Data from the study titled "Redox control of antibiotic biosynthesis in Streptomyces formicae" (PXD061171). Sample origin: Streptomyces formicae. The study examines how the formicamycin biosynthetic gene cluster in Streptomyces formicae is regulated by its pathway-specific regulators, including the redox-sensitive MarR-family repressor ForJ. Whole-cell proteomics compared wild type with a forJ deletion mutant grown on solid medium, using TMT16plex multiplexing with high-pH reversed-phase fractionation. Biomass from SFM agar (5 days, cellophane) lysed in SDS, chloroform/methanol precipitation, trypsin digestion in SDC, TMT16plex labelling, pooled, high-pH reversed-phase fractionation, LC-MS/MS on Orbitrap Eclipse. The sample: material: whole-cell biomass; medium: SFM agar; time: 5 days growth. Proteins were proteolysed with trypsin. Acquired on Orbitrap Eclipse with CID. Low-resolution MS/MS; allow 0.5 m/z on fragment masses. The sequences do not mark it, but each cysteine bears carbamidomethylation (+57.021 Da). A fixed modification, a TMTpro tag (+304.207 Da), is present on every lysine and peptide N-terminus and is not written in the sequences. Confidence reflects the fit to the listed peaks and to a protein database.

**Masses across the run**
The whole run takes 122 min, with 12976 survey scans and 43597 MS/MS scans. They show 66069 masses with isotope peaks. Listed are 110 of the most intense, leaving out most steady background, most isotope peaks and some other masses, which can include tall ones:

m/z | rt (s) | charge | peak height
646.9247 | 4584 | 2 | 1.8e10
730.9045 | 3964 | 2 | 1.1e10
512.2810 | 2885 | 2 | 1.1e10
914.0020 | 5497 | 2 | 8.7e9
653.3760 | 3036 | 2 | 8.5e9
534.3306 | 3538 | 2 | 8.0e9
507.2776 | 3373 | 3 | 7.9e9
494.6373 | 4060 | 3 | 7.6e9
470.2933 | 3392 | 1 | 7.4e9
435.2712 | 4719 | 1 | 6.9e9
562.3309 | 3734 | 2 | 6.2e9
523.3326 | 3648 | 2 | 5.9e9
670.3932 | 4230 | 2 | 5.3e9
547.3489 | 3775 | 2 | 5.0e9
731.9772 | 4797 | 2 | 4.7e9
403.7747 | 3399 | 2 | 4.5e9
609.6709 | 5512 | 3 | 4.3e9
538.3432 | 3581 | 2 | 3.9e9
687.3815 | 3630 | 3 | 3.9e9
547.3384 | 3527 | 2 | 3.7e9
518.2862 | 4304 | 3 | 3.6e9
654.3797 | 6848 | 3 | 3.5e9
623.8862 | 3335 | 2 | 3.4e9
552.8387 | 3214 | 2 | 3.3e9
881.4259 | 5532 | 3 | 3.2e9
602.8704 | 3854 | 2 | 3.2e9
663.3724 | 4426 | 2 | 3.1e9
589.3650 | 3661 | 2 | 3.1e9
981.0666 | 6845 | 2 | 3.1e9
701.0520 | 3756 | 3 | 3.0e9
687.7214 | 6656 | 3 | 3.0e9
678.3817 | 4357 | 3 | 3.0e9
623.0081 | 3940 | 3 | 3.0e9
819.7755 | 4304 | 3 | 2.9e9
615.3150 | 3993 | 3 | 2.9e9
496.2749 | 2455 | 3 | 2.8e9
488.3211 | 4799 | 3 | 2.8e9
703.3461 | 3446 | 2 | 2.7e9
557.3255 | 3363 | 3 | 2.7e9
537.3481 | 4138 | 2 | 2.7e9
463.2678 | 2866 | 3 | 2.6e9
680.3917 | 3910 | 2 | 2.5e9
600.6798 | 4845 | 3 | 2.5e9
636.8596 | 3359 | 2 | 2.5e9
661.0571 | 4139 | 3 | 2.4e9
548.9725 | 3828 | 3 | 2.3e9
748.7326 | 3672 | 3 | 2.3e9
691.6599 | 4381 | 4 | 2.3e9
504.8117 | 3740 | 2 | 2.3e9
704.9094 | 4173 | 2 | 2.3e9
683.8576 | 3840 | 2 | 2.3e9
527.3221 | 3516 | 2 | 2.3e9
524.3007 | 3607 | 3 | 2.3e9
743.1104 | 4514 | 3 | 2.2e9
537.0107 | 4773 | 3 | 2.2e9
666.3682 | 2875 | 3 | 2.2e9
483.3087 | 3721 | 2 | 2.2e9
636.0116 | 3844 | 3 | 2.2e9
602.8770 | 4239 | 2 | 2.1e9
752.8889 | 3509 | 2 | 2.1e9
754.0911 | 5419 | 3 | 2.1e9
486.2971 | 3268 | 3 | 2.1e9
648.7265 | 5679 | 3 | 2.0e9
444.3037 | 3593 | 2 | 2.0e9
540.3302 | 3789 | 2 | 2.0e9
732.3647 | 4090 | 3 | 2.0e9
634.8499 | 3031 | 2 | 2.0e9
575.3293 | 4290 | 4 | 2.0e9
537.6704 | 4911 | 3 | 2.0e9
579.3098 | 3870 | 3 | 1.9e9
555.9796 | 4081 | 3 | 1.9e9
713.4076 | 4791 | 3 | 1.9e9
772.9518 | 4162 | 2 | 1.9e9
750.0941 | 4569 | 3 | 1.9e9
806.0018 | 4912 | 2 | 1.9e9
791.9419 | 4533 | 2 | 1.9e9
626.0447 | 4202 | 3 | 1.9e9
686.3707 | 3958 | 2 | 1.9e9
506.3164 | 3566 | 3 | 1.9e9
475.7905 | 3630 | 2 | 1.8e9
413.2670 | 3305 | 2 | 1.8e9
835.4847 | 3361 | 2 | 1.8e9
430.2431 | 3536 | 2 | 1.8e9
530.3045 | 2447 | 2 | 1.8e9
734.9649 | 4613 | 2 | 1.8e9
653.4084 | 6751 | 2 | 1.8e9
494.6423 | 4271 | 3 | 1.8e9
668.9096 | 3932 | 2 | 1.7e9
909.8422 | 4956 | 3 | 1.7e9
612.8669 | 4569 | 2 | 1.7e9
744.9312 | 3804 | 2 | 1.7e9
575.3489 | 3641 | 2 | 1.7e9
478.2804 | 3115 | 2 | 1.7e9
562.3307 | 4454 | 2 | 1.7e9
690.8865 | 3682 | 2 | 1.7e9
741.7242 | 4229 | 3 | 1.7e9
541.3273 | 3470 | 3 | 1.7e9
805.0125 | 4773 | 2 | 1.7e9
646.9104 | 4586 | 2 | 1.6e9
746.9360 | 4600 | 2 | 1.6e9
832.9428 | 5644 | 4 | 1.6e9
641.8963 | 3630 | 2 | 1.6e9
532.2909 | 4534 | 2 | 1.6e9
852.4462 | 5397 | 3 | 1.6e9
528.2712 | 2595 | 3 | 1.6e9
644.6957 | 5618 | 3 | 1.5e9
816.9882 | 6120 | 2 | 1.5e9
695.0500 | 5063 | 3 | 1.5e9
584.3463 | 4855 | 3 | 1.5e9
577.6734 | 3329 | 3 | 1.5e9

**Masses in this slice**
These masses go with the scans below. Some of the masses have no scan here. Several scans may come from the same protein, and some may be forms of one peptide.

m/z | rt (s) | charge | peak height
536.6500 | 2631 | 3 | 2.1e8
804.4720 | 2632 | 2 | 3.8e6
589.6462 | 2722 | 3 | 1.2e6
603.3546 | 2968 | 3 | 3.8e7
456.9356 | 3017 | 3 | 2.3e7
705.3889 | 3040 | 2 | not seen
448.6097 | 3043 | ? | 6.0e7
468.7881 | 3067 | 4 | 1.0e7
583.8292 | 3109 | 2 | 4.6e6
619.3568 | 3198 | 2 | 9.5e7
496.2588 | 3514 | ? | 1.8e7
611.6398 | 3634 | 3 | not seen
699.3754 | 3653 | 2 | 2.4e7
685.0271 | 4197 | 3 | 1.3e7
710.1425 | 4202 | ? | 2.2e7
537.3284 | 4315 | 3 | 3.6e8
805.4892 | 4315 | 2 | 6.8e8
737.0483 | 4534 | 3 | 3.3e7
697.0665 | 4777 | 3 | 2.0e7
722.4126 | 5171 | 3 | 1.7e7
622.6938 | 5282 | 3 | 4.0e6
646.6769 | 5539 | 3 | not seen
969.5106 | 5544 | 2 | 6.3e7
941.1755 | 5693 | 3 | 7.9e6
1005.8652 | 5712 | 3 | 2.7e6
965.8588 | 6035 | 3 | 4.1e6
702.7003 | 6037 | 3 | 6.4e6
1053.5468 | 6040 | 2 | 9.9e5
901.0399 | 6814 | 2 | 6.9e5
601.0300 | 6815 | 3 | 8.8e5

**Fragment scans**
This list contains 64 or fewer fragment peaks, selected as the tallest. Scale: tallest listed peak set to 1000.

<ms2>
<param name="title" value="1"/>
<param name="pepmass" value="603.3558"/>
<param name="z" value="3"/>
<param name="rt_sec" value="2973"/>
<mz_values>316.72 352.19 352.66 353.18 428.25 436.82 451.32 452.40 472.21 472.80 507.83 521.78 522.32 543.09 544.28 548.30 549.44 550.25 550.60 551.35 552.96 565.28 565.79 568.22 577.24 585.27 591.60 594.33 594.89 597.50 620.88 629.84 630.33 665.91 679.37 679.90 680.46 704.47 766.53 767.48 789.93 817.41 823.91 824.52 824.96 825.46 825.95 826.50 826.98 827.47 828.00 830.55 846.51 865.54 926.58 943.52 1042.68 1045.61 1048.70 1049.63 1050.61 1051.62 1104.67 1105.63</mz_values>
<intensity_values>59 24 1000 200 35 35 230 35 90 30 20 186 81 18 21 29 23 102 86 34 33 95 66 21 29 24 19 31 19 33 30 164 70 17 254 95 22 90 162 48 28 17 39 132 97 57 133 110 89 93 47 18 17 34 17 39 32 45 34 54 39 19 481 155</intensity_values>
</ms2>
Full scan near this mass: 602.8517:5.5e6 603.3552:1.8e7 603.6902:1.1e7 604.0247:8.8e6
Candidates:
* RAGDPAAVSEVK, near certain, 99%
Annotation: 451.32 is y1 +K, 550.25 is y2 +V, 766.53 is y4 +SE, 865.54 is y5 +V, 1104.67 is y8 +PAA, 552.96 is y8++, 704.47 is b4, 352.66 is b4++, 436.82 is b6++ +PA, 943.52 is b7 +A, 472.21 is b7++, 1042.68 is b8 +V, 521.78 is b8++, 565.28 is b9++ +S, 629.84 is b10++ or y10-H2O++, 679.37 is y3 or b11++, 452.40 is y1 isotope, 767.48 is y4 isotope, 1105.63 is y8 isotope

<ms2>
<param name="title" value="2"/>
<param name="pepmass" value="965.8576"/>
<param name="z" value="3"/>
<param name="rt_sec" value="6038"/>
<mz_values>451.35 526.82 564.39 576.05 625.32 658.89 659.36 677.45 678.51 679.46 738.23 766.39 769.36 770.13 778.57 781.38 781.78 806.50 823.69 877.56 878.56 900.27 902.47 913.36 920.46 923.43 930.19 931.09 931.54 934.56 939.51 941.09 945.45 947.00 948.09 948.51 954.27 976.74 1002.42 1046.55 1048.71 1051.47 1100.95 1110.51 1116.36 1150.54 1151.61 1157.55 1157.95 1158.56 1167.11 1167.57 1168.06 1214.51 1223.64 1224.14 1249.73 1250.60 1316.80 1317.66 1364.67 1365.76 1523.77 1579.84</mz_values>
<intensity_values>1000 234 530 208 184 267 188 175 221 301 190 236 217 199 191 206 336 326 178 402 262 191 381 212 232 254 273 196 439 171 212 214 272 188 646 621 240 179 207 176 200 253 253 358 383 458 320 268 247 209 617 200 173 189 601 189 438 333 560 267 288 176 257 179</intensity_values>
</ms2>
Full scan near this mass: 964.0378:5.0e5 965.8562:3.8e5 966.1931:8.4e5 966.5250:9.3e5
Candidates:
* AAGDVDFAVVDGTGPGDAVAELLK, near certain, 99%
Annotation: 451.35 is y1 +K, 564.39 is y2 +L, 677.45 is y3 +L, 806.50 is y4 +E, 877.56 is y5 +A, 976.74 is y6 +V, 1316.80 is y10, 658.89 is y10++, 738.23 is y12++ +TG, 766.39 is y13++ +G, 923.43 is y16++ +VVD, 1051.47 is b8, 1150.54 is b9 +V, 1249.73 is b10 +V, 1364.67 is b11 +D, 1579.84 is b14 +GTG, 1110.51 is b21++, 781.38 is b14-H2O++, 1157.55 is b22-H2O++, 878.56 is y5 isotope, 1151.61 is b9 isotope, 1250.60 is b10 isotope, 1317.66 is y10 isotope, 1365.76 is b11 isotope

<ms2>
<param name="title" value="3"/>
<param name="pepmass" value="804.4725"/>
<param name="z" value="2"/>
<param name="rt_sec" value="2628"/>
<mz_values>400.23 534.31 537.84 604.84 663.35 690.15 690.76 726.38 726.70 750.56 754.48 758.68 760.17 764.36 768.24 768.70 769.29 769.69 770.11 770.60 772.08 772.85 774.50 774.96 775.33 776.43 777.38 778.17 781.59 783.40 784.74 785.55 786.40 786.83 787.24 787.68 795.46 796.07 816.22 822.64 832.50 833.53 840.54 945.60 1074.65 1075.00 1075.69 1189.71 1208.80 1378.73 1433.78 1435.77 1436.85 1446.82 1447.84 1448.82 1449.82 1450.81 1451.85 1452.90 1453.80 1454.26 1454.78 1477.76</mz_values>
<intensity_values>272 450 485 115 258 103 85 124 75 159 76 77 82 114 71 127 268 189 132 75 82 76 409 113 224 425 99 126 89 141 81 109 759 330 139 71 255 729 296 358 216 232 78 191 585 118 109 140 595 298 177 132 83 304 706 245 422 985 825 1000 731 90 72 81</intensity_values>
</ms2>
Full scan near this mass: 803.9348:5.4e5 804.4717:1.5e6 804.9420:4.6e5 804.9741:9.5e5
Candidates:
* NDELKPQR, near certain, 99%
Annotation: 400.23 is y3 +PQR, 832.50 is y4 +K, 945.60 is y5 +L, 1074.65 is y6 +E, 537.84 is y6++, 1189.71 is y7 +D, 534.31 is b2 +ND, 663.35 is b3 +E, 776.43 is b4 +L, 1208.80 is b5 +K, 604.84 is b5++, 1433.78 is b7 +PQ, 795.46 is parent-H2O++, 777.38 is b4 isotope

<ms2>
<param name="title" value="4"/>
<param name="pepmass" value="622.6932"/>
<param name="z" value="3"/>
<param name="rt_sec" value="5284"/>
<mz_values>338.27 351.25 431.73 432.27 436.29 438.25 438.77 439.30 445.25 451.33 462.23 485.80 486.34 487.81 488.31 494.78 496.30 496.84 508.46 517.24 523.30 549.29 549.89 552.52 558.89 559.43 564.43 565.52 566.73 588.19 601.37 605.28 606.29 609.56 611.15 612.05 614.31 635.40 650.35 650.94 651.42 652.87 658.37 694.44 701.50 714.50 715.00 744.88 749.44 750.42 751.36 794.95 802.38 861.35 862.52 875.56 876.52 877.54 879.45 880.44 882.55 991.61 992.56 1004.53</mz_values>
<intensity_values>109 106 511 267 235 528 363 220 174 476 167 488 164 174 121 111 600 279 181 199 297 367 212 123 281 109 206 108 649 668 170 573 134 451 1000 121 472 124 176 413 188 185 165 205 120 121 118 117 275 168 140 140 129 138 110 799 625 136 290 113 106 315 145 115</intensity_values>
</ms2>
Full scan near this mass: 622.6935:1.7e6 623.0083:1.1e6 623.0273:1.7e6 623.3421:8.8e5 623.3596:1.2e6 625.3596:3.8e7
Candidates:
* ATSANLEPLLLTYR, near certain, 99%
Annotation: 338.27 is y2 +YR, 439.30 is y3 +T, 875.56 is y7, 438.25 is y7++, 1004.53 is y8 +E, 559.43 is y9++ +L, 564.43 is b3 +ATS, 635.40 is b4 +A, 749.44 is b5 +N, 991.61 is b7 +LE, 496.30 is b7++, 601.37 is b9++ +PL, 714.50 is b11++ +LL, 750.42 is b5 isotope, 992.56 is b7 isotope

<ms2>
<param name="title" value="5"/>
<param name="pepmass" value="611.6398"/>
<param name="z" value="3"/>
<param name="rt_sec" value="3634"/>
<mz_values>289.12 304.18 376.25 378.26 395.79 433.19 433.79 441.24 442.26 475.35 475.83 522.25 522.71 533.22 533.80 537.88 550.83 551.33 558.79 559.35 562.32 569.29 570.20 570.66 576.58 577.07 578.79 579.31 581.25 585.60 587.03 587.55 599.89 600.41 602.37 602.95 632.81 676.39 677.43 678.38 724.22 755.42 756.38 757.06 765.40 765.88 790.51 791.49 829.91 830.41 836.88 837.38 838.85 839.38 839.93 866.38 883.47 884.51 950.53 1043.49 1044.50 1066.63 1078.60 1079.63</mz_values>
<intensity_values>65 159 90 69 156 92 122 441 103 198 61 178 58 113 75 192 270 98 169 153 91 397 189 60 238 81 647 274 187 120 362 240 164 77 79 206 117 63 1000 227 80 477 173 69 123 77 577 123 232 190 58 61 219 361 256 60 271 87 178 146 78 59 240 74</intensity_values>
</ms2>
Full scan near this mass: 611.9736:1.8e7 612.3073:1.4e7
Candidates:
* AVSDLCQWQHER, near certain, 99%
Annotation: 304.18 is y2 +ER, 441.24 is y3 +H, 569.29 is y4 +Q, 755.42 is y5 +W, 378.26 is y5++, 883.47 is y6 +Q, 1043.49 is y7 +C, 522.25 is y7++, 578.79 is y8++ +L, 376.25 is b1 +A, 475.35 is b2 +V, 562.32 is b3 +S, 677.43 is b4 +D, 790.51 is b5 +L, 950.53 is b6 +C, 475.83 is b6++, 1078.60 is b7 +Q, 632.81 is b8++ +W, 765.40 is b10++ +QH, 829.91 is b11++ +E, 551.33 is y4-H2O, 866.38 is y6-NH3, 570.20 is y4 isotope, 678.38 is b4 isotope, 756.38 is y5 isotope, 791.49 is b5 isotope, 884.51 is y6 isotope, 1044.50 is y7 isotope, 1079.63 is b7 isotope

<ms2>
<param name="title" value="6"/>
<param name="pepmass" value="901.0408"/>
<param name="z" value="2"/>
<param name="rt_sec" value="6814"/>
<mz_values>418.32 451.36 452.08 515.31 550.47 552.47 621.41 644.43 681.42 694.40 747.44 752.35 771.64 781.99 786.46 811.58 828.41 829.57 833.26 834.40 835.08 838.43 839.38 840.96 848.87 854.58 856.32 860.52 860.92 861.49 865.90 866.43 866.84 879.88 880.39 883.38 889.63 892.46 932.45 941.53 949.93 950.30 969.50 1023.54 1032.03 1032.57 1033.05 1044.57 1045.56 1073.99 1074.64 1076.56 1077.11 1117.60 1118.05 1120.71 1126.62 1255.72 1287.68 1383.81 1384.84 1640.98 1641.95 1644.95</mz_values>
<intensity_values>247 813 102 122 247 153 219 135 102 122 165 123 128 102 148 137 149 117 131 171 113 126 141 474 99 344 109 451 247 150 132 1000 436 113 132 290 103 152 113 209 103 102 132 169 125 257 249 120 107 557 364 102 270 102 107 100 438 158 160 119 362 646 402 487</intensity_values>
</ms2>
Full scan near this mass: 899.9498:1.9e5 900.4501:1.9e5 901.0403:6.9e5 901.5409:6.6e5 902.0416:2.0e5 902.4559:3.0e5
Candidates:
* IEEAIALIEAGVLR, very likely, 90%
Annotation: 515.31 is y5, 644.43 is y6 +E, 941.53 is y9 +ALI, 1383.81 is y13, 418.32 is b1 +I, 747.44 is b4 +EEA, 860.52 is b5 +I, 1044.57 is b7 +AL

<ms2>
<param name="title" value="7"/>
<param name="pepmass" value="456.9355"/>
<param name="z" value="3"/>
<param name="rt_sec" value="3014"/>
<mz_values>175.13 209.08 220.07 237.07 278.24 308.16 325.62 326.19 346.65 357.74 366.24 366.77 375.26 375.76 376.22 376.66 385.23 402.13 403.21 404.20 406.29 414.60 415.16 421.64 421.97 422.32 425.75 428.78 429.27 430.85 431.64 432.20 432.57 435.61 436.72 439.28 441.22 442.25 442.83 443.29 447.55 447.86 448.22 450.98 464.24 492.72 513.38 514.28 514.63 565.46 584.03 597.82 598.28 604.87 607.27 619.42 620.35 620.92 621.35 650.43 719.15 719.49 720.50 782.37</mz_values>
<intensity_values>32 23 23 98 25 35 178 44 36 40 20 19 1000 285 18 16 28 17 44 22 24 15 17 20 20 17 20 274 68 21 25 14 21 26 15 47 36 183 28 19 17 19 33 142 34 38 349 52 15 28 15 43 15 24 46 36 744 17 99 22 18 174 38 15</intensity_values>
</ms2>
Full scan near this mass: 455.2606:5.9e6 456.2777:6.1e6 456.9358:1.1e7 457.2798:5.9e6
Candidates:
* TVDVHAGPIR, near certain, 99%
Annotation: 175.13 is y1 +R, 385.23 is y3 +PI, 442.25 is y4 +G, 513.38 is y5 +A, 650.43 is y6 +H, 325.62 is y6++, 375.26 is y7++ +V, 406.29 is b1 +T, 620.35 is b3 +VD, 719.49 is b4 +V, 428.78 is b5++ +H, 464.24 is b6++ +A, 597.82 is b9++ +GPI, 450.98 is parent-H2O+++, 514.28 is y5 isotope, 720.50 is b4 isotope

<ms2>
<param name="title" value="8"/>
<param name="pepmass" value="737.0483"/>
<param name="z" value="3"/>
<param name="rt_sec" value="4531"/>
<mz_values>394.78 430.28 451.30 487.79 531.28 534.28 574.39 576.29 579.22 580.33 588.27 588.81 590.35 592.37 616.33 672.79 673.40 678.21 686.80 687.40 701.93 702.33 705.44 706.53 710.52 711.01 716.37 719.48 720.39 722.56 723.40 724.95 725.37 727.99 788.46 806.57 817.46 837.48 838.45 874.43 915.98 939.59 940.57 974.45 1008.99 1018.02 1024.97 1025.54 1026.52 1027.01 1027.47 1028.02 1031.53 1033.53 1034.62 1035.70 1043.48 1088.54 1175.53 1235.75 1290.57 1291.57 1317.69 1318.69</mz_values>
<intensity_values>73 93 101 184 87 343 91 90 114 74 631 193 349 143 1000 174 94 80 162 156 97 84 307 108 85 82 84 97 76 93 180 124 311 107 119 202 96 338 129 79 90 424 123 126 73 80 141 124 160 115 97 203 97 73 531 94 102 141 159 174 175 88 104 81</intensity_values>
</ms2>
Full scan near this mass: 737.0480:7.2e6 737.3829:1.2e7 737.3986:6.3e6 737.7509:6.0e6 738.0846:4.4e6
Candidates:
* ISSITLDSGGHNFNTWR, near certain, 99%
Annotation: 576.29 is y4, 723.40 is y5 +F, 837.48 is y6 +N, 974.45 is y7 +H, 487.79 is y7++, 1031.53 is y8 +G, 1088.54 is y9 +G, 1175.53 is y10 +S, 588.27 is y10++, 1290.57 is y11 +D, 702.33 is y12++ +L, 592.37 is b3 +ISS, 705.44 is b4 +I, 806.57 is b5 +T, 1034.62 is b7 +LD, 1235.75 is b10 +SGG, 686.80 is b11++ +H, 817.46 is b13++ +NF, 874.43 is b14++ +N, 1018.02 is b16++ +TW, 574.39 is b3-H2O, 915.98 is b15-H2O++, 1008.99 is b16-H2O++, 706.53 is b4 isotope, 838.45 is y6 isotope, 1035.70 is b7 isotope, 1291.57 is y11 isotope

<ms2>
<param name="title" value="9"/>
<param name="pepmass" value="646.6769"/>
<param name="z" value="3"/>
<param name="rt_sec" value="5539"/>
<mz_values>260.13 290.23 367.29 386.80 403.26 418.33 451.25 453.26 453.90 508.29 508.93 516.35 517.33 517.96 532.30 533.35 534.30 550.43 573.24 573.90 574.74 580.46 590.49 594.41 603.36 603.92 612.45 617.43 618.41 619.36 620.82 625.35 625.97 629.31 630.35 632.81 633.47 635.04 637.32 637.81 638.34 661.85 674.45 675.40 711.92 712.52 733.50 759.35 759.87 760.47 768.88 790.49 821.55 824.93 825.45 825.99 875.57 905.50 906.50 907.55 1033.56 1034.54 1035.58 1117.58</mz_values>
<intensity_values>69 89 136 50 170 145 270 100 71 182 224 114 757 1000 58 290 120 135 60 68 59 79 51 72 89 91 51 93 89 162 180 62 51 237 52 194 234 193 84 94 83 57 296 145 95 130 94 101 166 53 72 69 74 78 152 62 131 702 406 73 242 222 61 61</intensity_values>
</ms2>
Candidates:
* LDLSGDPDFGTLLDR, near certain, 99%
Annotation: 290.23 is y2 +DR, 403.26 is y3 +L, 516.35 is y4 +L, 617.43 is y5 +T, 674.45 is y6 +G, 821.55 is y7 +F, 1033.56 is y9 +PD, 517.33 is y9++, 603.36 is y11++ +GD, 418.33 is b1 +L, 533.35 is b2 +D, 733.50 is b4 +LS, 790.49 is b5 +G, 905.50 is b6 +D, 1117.58 is b8 +PD, 632.81 is b9++ +F, 711.92 is b11++ +GT, 824.93 is b13++ +LL, 508.29 is y9-H2O++, 594.41 is y11-H2O++, 637.81 is y12-H2O++, 550.43 is b8-H2O++, 534.30 is b2 isotope, 675.40 is y6 isotope, 906.50 is b6 isotope

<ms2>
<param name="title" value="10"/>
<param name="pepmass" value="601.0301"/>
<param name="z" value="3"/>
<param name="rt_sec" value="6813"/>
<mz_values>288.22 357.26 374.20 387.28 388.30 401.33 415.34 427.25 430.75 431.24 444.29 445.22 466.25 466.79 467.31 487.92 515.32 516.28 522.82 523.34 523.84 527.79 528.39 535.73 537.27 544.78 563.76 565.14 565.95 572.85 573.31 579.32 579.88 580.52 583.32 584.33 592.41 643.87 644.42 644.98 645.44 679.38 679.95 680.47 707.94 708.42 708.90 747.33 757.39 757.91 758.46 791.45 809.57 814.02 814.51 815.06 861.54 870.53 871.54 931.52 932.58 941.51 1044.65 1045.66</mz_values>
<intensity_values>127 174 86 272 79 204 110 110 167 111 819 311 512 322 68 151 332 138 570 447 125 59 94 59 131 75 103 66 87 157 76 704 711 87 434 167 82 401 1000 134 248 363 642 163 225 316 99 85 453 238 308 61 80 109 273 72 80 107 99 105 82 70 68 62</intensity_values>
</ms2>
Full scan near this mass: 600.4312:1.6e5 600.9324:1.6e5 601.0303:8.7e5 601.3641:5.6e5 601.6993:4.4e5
The same neutral mass as scan 6, at another charge and at about the same time. Shared peaks include scan 6's b4, b7, y5, y6 and y9.
Candidates:
* IEEAIALIEAGVLR, near certain, 99%
Annotation: 288.22 is y2 +LR, 387.28 is y3 +V, 444.29 is y4 +G, 515.32 is y5 +A, 644.42 is y6 +E, 870.53 is y8 +LI, 941.51 is y9 +A, 527.79 is y10++ +I, 747.33 is b4, 931.52 is b6 +IA, 1044.65 is b7 +L, 522.82 is b7++, 579.32 is b8++ +I, 643.87 is b9++ +E, 679.38 is b10++ +A, 707.94 is b11++ +G, 757.91 is b12++ +V, 814.02 is b13++ +L, 388.30 is y3 isotope, 445.22 is y4 isotope, 516.28 is y5 isotope

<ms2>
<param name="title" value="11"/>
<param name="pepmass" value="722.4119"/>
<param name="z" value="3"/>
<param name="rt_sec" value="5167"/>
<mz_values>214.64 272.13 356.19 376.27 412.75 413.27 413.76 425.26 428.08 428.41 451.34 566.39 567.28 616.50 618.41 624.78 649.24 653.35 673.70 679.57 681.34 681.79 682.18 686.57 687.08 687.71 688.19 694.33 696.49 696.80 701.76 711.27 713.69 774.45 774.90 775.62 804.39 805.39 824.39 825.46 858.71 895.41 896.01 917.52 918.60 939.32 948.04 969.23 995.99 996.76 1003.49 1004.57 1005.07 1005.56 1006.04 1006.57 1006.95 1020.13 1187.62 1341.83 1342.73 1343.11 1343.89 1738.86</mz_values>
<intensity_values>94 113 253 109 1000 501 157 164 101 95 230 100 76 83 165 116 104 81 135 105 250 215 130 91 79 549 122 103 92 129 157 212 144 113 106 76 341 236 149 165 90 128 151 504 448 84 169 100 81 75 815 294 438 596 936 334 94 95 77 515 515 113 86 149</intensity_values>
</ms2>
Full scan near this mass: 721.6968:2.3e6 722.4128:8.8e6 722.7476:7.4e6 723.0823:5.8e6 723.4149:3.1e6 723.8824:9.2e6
Candidates:
* ALEGELPVLDLPADRPR, near certain, 99%
Annotation: 272.13 is y2 +PR, 428.41 is y3 +R, 214.64 is y3++, 711.27 is y6 +PAD, 356.19 is y6++, 824.39 is y7 +L, 412.75 is y7++, 624.78 is y11++, 681.34 is y12++ +L, 774.45 is y14++ +GE, 895.41 is y16++ +LE, 376.27 is b1 +A, 618.41 is b3 +LE, 804.39 is b5 +GE, 917.52 is b6 +L, 1341.83 is b10, 995.99 is b16++, 694.33 is y6-NH3, 1342.73 is b10 isotope

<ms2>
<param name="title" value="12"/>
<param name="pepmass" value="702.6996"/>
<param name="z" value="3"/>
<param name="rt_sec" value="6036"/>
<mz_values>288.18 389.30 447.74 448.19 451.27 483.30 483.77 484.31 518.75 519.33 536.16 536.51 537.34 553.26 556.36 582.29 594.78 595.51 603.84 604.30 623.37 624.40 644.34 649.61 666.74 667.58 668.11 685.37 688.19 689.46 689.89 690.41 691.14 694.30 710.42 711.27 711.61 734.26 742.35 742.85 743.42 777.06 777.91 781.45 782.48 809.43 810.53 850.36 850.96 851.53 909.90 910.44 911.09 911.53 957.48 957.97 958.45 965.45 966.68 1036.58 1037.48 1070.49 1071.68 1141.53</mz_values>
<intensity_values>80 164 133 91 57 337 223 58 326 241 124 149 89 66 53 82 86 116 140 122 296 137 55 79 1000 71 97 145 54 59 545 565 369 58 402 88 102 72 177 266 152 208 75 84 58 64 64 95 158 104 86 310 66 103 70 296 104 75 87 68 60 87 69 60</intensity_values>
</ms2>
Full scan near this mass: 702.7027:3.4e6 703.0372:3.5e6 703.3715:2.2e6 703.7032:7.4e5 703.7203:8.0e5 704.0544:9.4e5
Candidates:
* EFEALAACTVSSFTLR, near certain, 99%
Annotation: 288.18 is y2 +LR, 389.30 is y3 +T, 623.37 is y5 +SF, 809.43 is y7 +VS, 1070.49 is y9 +CT, 1141.53 is y10 +A, 781.45 is b4, 965.45 is b6 +LA, 483.30 is b6++, 1036.58 is b7 +A, 649.61 is b9++ +CT, 742.35 is b11++ +VS, 909.90 is b14++ +SFT, 966.68 is b15++ +L, 519.33 is y4-NH3, 777.06 is b12-H2O++, 957.48 is b15-H2O++, 536.16 is y9++ or y4, 689.89 is b10-H2O++ or y13-H2O++, 710.42 is y6 or b3, 624.40 is y5 isotope, 1071.68 is y9 isotope

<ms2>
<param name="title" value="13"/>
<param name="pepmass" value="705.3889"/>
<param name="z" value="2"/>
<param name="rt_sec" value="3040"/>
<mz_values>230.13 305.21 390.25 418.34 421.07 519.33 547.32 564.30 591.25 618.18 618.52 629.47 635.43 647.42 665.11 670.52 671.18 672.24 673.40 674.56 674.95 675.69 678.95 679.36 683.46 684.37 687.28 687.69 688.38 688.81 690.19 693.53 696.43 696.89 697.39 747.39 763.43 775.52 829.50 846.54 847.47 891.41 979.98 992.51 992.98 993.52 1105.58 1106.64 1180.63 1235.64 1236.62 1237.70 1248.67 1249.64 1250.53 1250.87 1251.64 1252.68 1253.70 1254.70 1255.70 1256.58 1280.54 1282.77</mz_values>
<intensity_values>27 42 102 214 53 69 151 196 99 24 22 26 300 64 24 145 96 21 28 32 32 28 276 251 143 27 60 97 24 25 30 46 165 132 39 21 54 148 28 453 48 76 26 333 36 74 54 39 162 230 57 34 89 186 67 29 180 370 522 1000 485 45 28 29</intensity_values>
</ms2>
Candidates:
* LTQQAPYER, near certain, 99%
Annotation: 564.30 is y4, 635.43 is y5 +A, 763.43 is y6 +Q, 891.41 is y7 +Q, 992.51 is y8 +T, 418.34 is b1 +L, 519.33 is b2 +T, 647.42 is b3 +Q, 775.52 is b4 +Q, 846.54 is b5 +A, 1106.64 is b7 +PY, 1235.64 is b8 +E, 547.32 is y4-NH3, 629.47 is b3-H2O, 829.50 is b5-NH3, 390.25 is a1, 696.43 is parent-H2O++, 847.47 is b5 isotope, 1236.62 is b8 isotope

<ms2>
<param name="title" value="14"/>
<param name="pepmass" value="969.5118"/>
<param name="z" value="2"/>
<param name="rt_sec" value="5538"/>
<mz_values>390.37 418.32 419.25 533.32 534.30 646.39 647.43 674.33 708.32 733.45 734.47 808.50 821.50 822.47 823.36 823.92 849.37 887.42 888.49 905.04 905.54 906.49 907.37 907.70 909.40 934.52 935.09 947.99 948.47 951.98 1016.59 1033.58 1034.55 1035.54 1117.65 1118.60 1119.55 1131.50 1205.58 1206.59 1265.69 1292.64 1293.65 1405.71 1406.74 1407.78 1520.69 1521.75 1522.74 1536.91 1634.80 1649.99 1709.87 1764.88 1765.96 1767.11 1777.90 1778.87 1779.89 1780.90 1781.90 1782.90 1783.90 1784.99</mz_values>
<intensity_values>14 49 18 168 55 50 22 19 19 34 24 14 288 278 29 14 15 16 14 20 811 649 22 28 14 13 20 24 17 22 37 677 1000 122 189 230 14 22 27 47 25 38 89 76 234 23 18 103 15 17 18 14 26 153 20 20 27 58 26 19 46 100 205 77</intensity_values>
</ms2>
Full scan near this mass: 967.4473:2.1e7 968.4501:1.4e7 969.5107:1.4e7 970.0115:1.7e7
Same neutral mass as scan 9, in a different charge state and at about the same time. The peaks in common include that scan's b1, b2, b4, b6, b8, y7 and y9.
Candidates:
* LDLSGDPDFGTLLDR, near certain, 99%
Annotation: 821.50 is y7, 1033.58 is y9 +PD, 1205.58 is y11 +GD, 1292.64 is y12 +S, 1405.71 is y13 +L, 418.32 is b1 +L, 533.32 is b2 +D, 646.39 is b3 +L, 733.45 is b4 +S, 905.54 is b6 +GD, 1117.65 is b8 +PD, 1016.59 is y9-NH3, 1131.50 is y10-NH3, 390.37 is a1, 1293.65 is a10, 419.25 is b1 isotope, 534.30 is b2 isotope, 647.43 is b3 isotope

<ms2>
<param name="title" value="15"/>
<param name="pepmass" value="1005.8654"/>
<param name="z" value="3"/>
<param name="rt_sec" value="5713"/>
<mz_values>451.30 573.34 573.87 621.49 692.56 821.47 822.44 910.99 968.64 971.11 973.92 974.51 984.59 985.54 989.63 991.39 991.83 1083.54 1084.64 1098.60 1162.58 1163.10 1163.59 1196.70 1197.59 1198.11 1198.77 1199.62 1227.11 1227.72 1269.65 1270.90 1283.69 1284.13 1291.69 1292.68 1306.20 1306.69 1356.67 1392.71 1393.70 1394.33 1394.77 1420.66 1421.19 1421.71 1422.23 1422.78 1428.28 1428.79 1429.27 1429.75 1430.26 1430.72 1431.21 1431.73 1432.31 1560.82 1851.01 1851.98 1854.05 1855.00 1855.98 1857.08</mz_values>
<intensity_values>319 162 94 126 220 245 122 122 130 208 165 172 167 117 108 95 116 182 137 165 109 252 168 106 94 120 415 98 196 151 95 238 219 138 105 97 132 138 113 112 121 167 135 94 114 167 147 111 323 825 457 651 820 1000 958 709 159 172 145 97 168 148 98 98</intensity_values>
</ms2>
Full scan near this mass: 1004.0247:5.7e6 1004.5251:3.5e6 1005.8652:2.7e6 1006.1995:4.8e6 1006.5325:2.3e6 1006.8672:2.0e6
Candidates:
* TAGASEYVLGQELTAETFEAGIK with a sodium ion in place of a proton (+21.982 Da) (unlocalised), toss-up, 40%
Annotation: 451.30 is y1 +K, 621.49 is y3 +GI, 968.64 is y6 +FEA, 1291.69 is y9 +AE(na)T, 1392.71 is y10 +T, 984.59 is b7, 1083.54 is b8 +V, 1196.70 is b9 +L, 973.92 is b16++, 1198.11 is b20++, 692.56 is y4 or b5, 821.47 is y5 or b6, 1162.58 is y18++ or b19++, 985.54 is b7 isotope, 1084.64 is b8 isotope, 1197.59 is b9 isotope, 1292.68 is y9 isotope, 1393.70 is y10 isotope

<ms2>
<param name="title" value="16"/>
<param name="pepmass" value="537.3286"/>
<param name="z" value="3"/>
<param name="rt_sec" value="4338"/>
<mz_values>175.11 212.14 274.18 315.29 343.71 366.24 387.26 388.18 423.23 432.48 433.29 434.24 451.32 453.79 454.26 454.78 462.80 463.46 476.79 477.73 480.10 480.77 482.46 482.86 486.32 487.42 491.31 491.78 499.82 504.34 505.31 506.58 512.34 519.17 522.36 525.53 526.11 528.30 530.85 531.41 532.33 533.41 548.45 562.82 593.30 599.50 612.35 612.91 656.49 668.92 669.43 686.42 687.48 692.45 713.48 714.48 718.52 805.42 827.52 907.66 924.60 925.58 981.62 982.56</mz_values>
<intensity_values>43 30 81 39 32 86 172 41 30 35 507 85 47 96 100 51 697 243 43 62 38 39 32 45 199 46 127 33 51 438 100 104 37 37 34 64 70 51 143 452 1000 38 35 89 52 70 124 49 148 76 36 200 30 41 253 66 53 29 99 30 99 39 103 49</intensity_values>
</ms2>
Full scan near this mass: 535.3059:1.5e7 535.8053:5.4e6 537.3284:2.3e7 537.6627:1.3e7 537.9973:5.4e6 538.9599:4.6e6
Candidates:
* GAVPGPNGGLVLVR, near certain, 99%
Annotation: 175.11 is y1 +R, 274.18 is y2 +V, 387.26 is y3 +L, 486.32 is y4 +V, 599.50 is y5 +L, 656.49 is y6 +G, 713.48 is y7 +G, 827.52 is y8 +N, 924.60 is y9 +P, 462.80 is y9++, 981.62 is y10 +G, 491.31 is y10++, 433.29 is b2 +GA, 532.33 is b3 +V, 686.42 is b5 +PG, 477.73 is b8++ +PNG, 506.58 is b9++ +G, 562.82 is b10++ +L, 612.35 is b11++ +V, 668.92 is b12++ +L, 718.52 is b13++ +V, 504.34 is a3, 531.41 is parent-H2O+++, 388.18 is y3 isotope, 434.24 is b2 isotope, 487.42 is y4 isotope, 533.41 is b3 isotope, 687.48 is b5 isotope, 714.48 is y7 isotope, 925.58 is y9 isotope, 982.56 is y10 isotope

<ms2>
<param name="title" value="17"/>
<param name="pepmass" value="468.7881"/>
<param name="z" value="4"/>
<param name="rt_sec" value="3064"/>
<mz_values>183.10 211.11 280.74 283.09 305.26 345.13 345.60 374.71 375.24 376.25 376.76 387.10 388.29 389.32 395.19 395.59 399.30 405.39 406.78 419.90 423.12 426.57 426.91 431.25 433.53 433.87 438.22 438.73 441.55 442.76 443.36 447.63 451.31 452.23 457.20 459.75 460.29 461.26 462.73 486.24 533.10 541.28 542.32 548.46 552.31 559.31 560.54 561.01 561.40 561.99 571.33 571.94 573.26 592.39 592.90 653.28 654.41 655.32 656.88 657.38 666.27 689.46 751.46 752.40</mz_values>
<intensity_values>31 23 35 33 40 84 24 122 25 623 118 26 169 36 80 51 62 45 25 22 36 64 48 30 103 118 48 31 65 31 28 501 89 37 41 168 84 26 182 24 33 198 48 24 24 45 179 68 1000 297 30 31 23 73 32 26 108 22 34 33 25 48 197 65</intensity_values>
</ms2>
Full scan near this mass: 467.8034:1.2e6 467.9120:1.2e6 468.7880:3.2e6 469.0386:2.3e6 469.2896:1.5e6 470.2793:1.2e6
Candidates:
* AALEKPIAAHSR, near certain, 99%
Annotation: 399.30 is y3 +HSR, 541.28 is y5 +AA, 654.41 is y6 +I, 751.46 is y7 +P, 592.39 is y8++ +K, 656.88 is y9++ +E, 560.54 is b3 +AAL, 689.46 is b4 +E, 561.40 is b5++ +K, 376.25 is b1 or y7++, 655.32 is y6 isotope, 752.40 is y7 isotope

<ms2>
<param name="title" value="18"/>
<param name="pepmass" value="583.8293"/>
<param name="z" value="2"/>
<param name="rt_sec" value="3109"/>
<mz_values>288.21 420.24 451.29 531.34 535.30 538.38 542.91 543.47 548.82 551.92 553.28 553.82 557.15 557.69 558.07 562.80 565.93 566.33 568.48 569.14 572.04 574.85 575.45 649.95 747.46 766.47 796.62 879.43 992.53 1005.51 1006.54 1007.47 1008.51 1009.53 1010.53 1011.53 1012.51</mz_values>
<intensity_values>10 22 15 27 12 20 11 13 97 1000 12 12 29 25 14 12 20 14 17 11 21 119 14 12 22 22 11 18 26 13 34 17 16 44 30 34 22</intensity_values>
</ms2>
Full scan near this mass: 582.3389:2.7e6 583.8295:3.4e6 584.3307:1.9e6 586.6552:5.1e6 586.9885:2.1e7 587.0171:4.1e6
Candidates:
* M(ox)NEALLR, toss-up, 60%
Annotation: 766.47 is b4, 992.53 is b6 +LL, 574.85 is parent-H2O++

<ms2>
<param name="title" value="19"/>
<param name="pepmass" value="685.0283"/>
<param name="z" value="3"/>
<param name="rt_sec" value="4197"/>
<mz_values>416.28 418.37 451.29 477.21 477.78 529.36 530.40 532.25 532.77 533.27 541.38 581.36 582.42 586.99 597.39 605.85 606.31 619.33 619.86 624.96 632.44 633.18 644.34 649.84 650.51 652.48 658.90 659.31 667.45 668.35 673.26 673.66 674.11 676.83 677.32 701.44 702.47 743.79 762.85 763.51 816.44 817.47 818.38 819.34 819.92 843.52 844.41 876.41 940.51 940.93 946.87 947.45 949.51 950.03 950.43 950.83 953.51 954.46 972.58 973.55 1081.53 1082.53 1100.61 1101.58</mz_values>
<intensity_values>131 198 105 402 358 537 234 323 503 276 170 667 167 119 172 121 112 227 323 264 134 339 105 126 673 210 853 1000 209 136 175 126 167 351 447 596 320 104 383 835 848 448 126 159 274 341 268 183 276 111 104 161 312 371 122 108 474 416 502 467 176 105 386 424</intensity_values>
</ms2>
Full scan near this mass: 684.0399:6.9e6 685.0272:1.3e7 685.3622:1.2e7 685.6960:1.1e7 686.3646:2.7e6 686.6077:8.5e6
Candidates:
* LYVYEQHDGDILQR, near certain, 99%
Annotation: 416.28 is y3 +LQR, 529.36 is y4 +I, 644.34 is y5 +D, 701.44 is y6 +G, 816.44 is y7 +D, 953.51 is y8 +H, 477.21 is y8++, 1081.53 is y9 +Q, 541.38 is y9++, 605.85 is y10++ +E, 418.37 is b1 +L, 581.36 is b2 +Y, 843.52 is b4 +VY, 972.58 is b5 +E, 1100.61 is b6 +Q, 619.33 is b7++ +H, 677.32 is b8++ +D, 762.85 is b10++ +GD, 819.34 is b11++ +I, 652.48 is a3, 530.40 is y4 isotope, 582.42 is b2 isotope, 702.47 is y6 isotope, 817.47 is y7 isotope, 1082.53 is y9 isotope

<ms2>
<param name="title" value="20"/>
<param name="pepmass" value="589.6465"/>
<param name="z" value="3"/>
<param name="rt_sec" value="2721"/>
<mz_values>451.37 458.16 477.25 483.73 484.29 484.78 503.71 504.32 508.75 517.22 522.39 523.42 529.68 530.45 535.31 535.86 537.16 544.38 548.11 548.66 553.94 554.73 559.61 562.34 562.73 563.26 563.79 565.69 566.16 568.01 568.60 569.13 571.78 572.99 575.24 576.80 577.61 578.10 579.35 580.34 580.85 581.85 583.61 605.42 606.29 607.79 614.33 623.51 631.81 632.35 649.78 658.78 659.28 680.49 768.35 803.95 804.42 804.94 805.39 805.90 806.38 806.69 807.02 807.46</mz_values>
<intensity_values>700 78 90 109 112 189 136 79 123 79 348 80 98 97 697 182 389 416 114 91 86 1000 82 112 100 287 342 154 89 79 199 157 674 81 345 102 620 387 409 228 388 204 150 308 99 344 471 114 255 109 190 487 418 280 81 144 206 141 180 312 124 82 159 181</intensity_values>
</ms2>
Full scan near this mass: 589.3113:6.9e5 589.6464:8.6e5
Candidates:
* GGEYGM(ox)TATGAK, very likely, 90%
Annotation: 451.37 is y1 +K, 522.39 is y2 +A, 579.35 is y3 +G, 680.49 is y4 +T, 768.35 is b5, 458.16 is b6++ +M(ox), 508.75 is b7++ +T, 544.38 is b8++ +A, 623.51 is b10++ +TG, 658.78 is b11++ +A, 504.32 is y2-H2O, 523.42 is y2 isotope

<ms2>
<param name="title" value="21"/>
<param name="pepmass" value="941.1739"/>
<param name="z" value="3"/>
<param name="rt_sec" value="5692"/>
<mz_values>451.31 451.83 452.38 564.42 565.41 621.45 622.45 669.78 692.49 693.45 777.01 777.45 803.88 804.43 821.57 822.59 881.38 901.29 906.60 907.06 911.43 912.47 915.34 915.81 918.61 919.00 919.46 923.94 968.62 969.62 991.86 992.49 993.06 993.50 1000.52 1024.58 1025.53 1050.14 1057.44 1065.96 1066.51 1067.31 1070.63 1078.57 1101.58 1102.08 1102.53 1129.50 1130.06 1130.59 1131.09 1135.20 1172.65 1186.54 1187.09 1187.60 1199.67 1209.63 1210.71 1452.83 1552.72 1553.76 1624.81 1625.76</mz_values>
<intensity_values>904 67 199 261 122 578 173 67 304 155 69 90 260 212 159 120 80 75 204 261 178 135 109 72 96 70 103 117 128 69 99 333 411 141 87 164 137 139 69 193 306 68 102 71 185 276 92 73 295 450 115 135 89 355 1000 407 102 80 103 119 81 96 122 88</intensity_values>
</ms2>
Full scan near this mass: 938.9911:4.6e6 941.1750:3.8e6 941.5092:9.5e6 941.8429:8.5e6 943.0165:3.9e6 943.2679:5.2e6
Candidates:
* GASEYVLGQELTAETFEAGIK, near certain, 99%
Annotation: 451.31 is y1 +K, 564.42 is y2 +I, 621.45 is y3 +G, 692.49 is y4 +A, 821.57 is y5 +E, 968.62 is y6 +F, 911.43 is b6, 1024.58 is b7 +L, 1209.63 is b9 +GQ, 669.78 is b10++ +E, 1552.72 is b12 +LT, 777.01 is b12++, 1065.96 is b17++, 1129.50 is b19++ +AG, 1186.54 is b20++ +I, 918.61 is b15-H2O++, 565.41 is y2 isotope, 622.45 is y3 isotope, 693.45 is y4 isotope, 969.62 is y6 isotope, 1553.76 is b12 isotope

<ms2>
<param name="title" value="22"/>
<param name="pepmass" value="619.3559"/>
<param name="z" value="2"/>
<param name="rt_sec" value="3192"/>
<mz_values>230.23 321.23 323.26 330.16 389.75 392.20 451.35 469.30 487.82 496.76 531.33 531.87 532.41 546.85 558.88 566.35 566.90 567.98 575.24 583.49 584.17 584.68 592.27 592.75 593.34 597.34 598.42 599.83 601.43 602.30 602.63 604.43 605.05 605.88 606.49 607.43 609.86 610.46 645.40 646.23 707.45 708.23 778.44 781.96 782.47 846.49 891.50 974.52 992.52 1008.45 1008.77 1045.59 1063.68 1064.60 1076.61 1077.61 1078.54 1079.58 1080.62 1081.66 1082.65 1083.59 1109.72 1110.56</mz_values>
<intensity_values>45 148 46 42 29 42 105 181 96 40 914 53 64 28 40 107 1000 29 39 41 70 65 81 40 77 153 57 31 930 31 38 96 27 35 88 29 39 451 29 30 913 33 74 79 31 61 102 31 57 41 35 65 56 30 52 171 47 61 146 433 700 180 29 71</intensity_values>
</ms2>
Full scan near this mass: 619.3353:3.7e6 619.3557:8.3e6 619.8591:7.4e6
Candidates:
* STVDALTAR, near certain, 99%
Annotation: 531.33 is y5, 846.49 is y8 +TVD, 392.20 is b1 +S, 592.27 is b3 +TV, 707.45 is b4 +D, 778.44 is b5 +A, 891.50 is b6 +L, 992.52 is b7 +T, 1063.68 is b8 +A, 330.16 is y3-NH3, 974.52 is b7-H2O, 1045.59 is b8-H2O, 610.46 is parent-H2O++, 1064.60 is b8 isotope

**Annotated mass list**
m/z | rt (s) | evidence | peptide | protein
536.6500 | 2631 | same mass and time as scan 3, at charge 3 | NDELKPQR | GPP34 family phosphoprotein (A0A291QMC8)
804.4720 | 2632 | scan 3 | NDELKPQR | GPP34 family phosphoprotein (A0A291QMC8)
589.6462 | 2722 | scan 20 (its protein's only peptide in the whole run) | GGEYGM(ox)TATGAK | Integrin-like protein (A0A291Q2R0) (rests on one peptide)
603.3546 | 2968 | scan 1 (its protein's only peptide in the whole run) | RAGDPAAVSEVK | Phospholipid/glycerol acyltransferase (A0A291QD54) (rests on one peptide)
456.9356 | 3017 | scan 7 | TVDVHAGPIR | Carrier domain-containing protein (A0A291Q723)
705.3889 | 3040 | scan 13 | LTQQAPYER | GPP34 family phosphoprotein (A0A291QMC8)
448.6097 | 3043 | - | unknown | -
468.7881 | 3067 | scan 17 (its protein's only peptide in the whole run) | AALEKPIAAHSR | CAIB/BAIF family protein (A0A291Q1H5) (rests on one peptide)
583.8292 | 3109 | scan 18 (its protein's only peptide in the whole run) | M(ox)NEALLR (uncertain) | RNA polymerase subunit sigma-24 (A0ABY3WV65), if the peptide is right (rests on one peptide)
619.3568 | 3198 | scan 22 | STVDALTAR | Carrier domain-containing protein (A0A291Q723)
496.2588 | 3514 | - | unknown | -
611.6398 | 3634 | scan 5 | AVSDLCQWQHER | Carrier domain-containing protein (A0A291Q723)
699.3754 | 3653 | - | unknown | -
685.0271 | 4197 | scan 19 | LYVYEQHDGDILQR | HTH domain of SpoOJ/ParA/ParB/repB family protein (A0A291Q4K7)
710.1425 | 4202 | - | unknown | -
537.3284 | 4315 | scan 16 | GAVPGPNGGLVLVR | rplC
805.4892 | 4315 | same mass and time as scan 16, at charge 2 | GAVPGPNGGLVLVR | rplC
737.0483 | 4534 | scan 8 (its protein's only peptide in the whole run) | ISSITLDSGGHNFNTWR | Putative esterase (A0A291QD22) (rests on one peptide)
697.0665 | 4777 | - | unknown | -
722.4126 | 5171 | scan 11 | ALEGELPVLDLPADRPR | Carrier domain-containing protein (A0A291Q723)
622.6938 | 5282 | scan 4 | ATSANLEPLLLTYR | HTH domain of SpoOJ/ParA/ParB/repB family protein (A0A291Q4K7)
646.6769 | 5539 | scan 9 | LDLSGDPDFGTLLDR | Carrier domain-containing protein (A0A291Q723)
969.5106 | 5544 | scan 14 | LDLSGDPDFGTLLDR | Carrier domain-containing protein (A0A291Q723)
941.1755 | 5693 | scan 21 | GASEYVLGQELTAETFEAGIK | rplC
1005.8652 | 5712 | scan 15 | TAGASEYVLGQELTAETFEAGIK and a sodium ion in place of a proton (+21.982 Da), position not fixed by the fragments (only a guess) | rplC, if the peptide is right
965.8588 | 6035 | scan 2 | AAGDVDFAVVDGTGPGDAVAELLK | Carrier domain-containing protein (A0A291Q723)
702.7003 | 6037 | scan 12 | EFEALAACTVSSFTLR | Carrier domain-containing protein (A0A291Q723)
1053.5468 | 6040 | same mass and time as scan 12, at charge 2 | EFEALAACTVSSFTLR | Carrier domain-containing protein (A0A291Q723)
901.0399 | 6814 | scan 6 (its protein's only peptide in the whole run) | IEEAIALIEAGVLR | Nitrogen regulatory protein P-II (A0A291QIW5) (rests on one peptide)
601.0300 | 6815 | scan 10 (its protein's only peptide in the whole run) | IEEAIALIEAGVLR | Nitrogen regulatory protein P-II (A0A291QIW5) (rests on one peptide)

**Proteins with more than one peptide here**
- Scans 2, 5, 7, 9, 11, 12, 14 and 22: 7 peptides of Carrier domain-containing protein (KY5_2298c, A0A291Q723). These scans cover residues 1034-1057, 1156-1172, 1255-1269, 1414-1422, 1533-1542, 1580-1591 and 2497-2512 of its 2641 residues.
- Scans 3 and 13: 2 peptides of GPP34 family phosphoprotein (KY5_7595c, A0A291QMC8). These scans cover residues 68-76 and 99-106 of its 199 residues.
- Scans 4 and 19: 2 peptides of HTH domain of SpoOJ/ParA/ParB/repB family protein (KY5_1692, A0A291Q4K7). These scans cover residues 97-110 and 146-159 of its 425 residues.
- Scans 16 and 21: 2 peptides of Large ribosomal subunit protein uL3 (rplC, A0A291QEC9). These scans cover residues 90-110 and 195-208 of its 214 residues. Scan 15 may belong here too.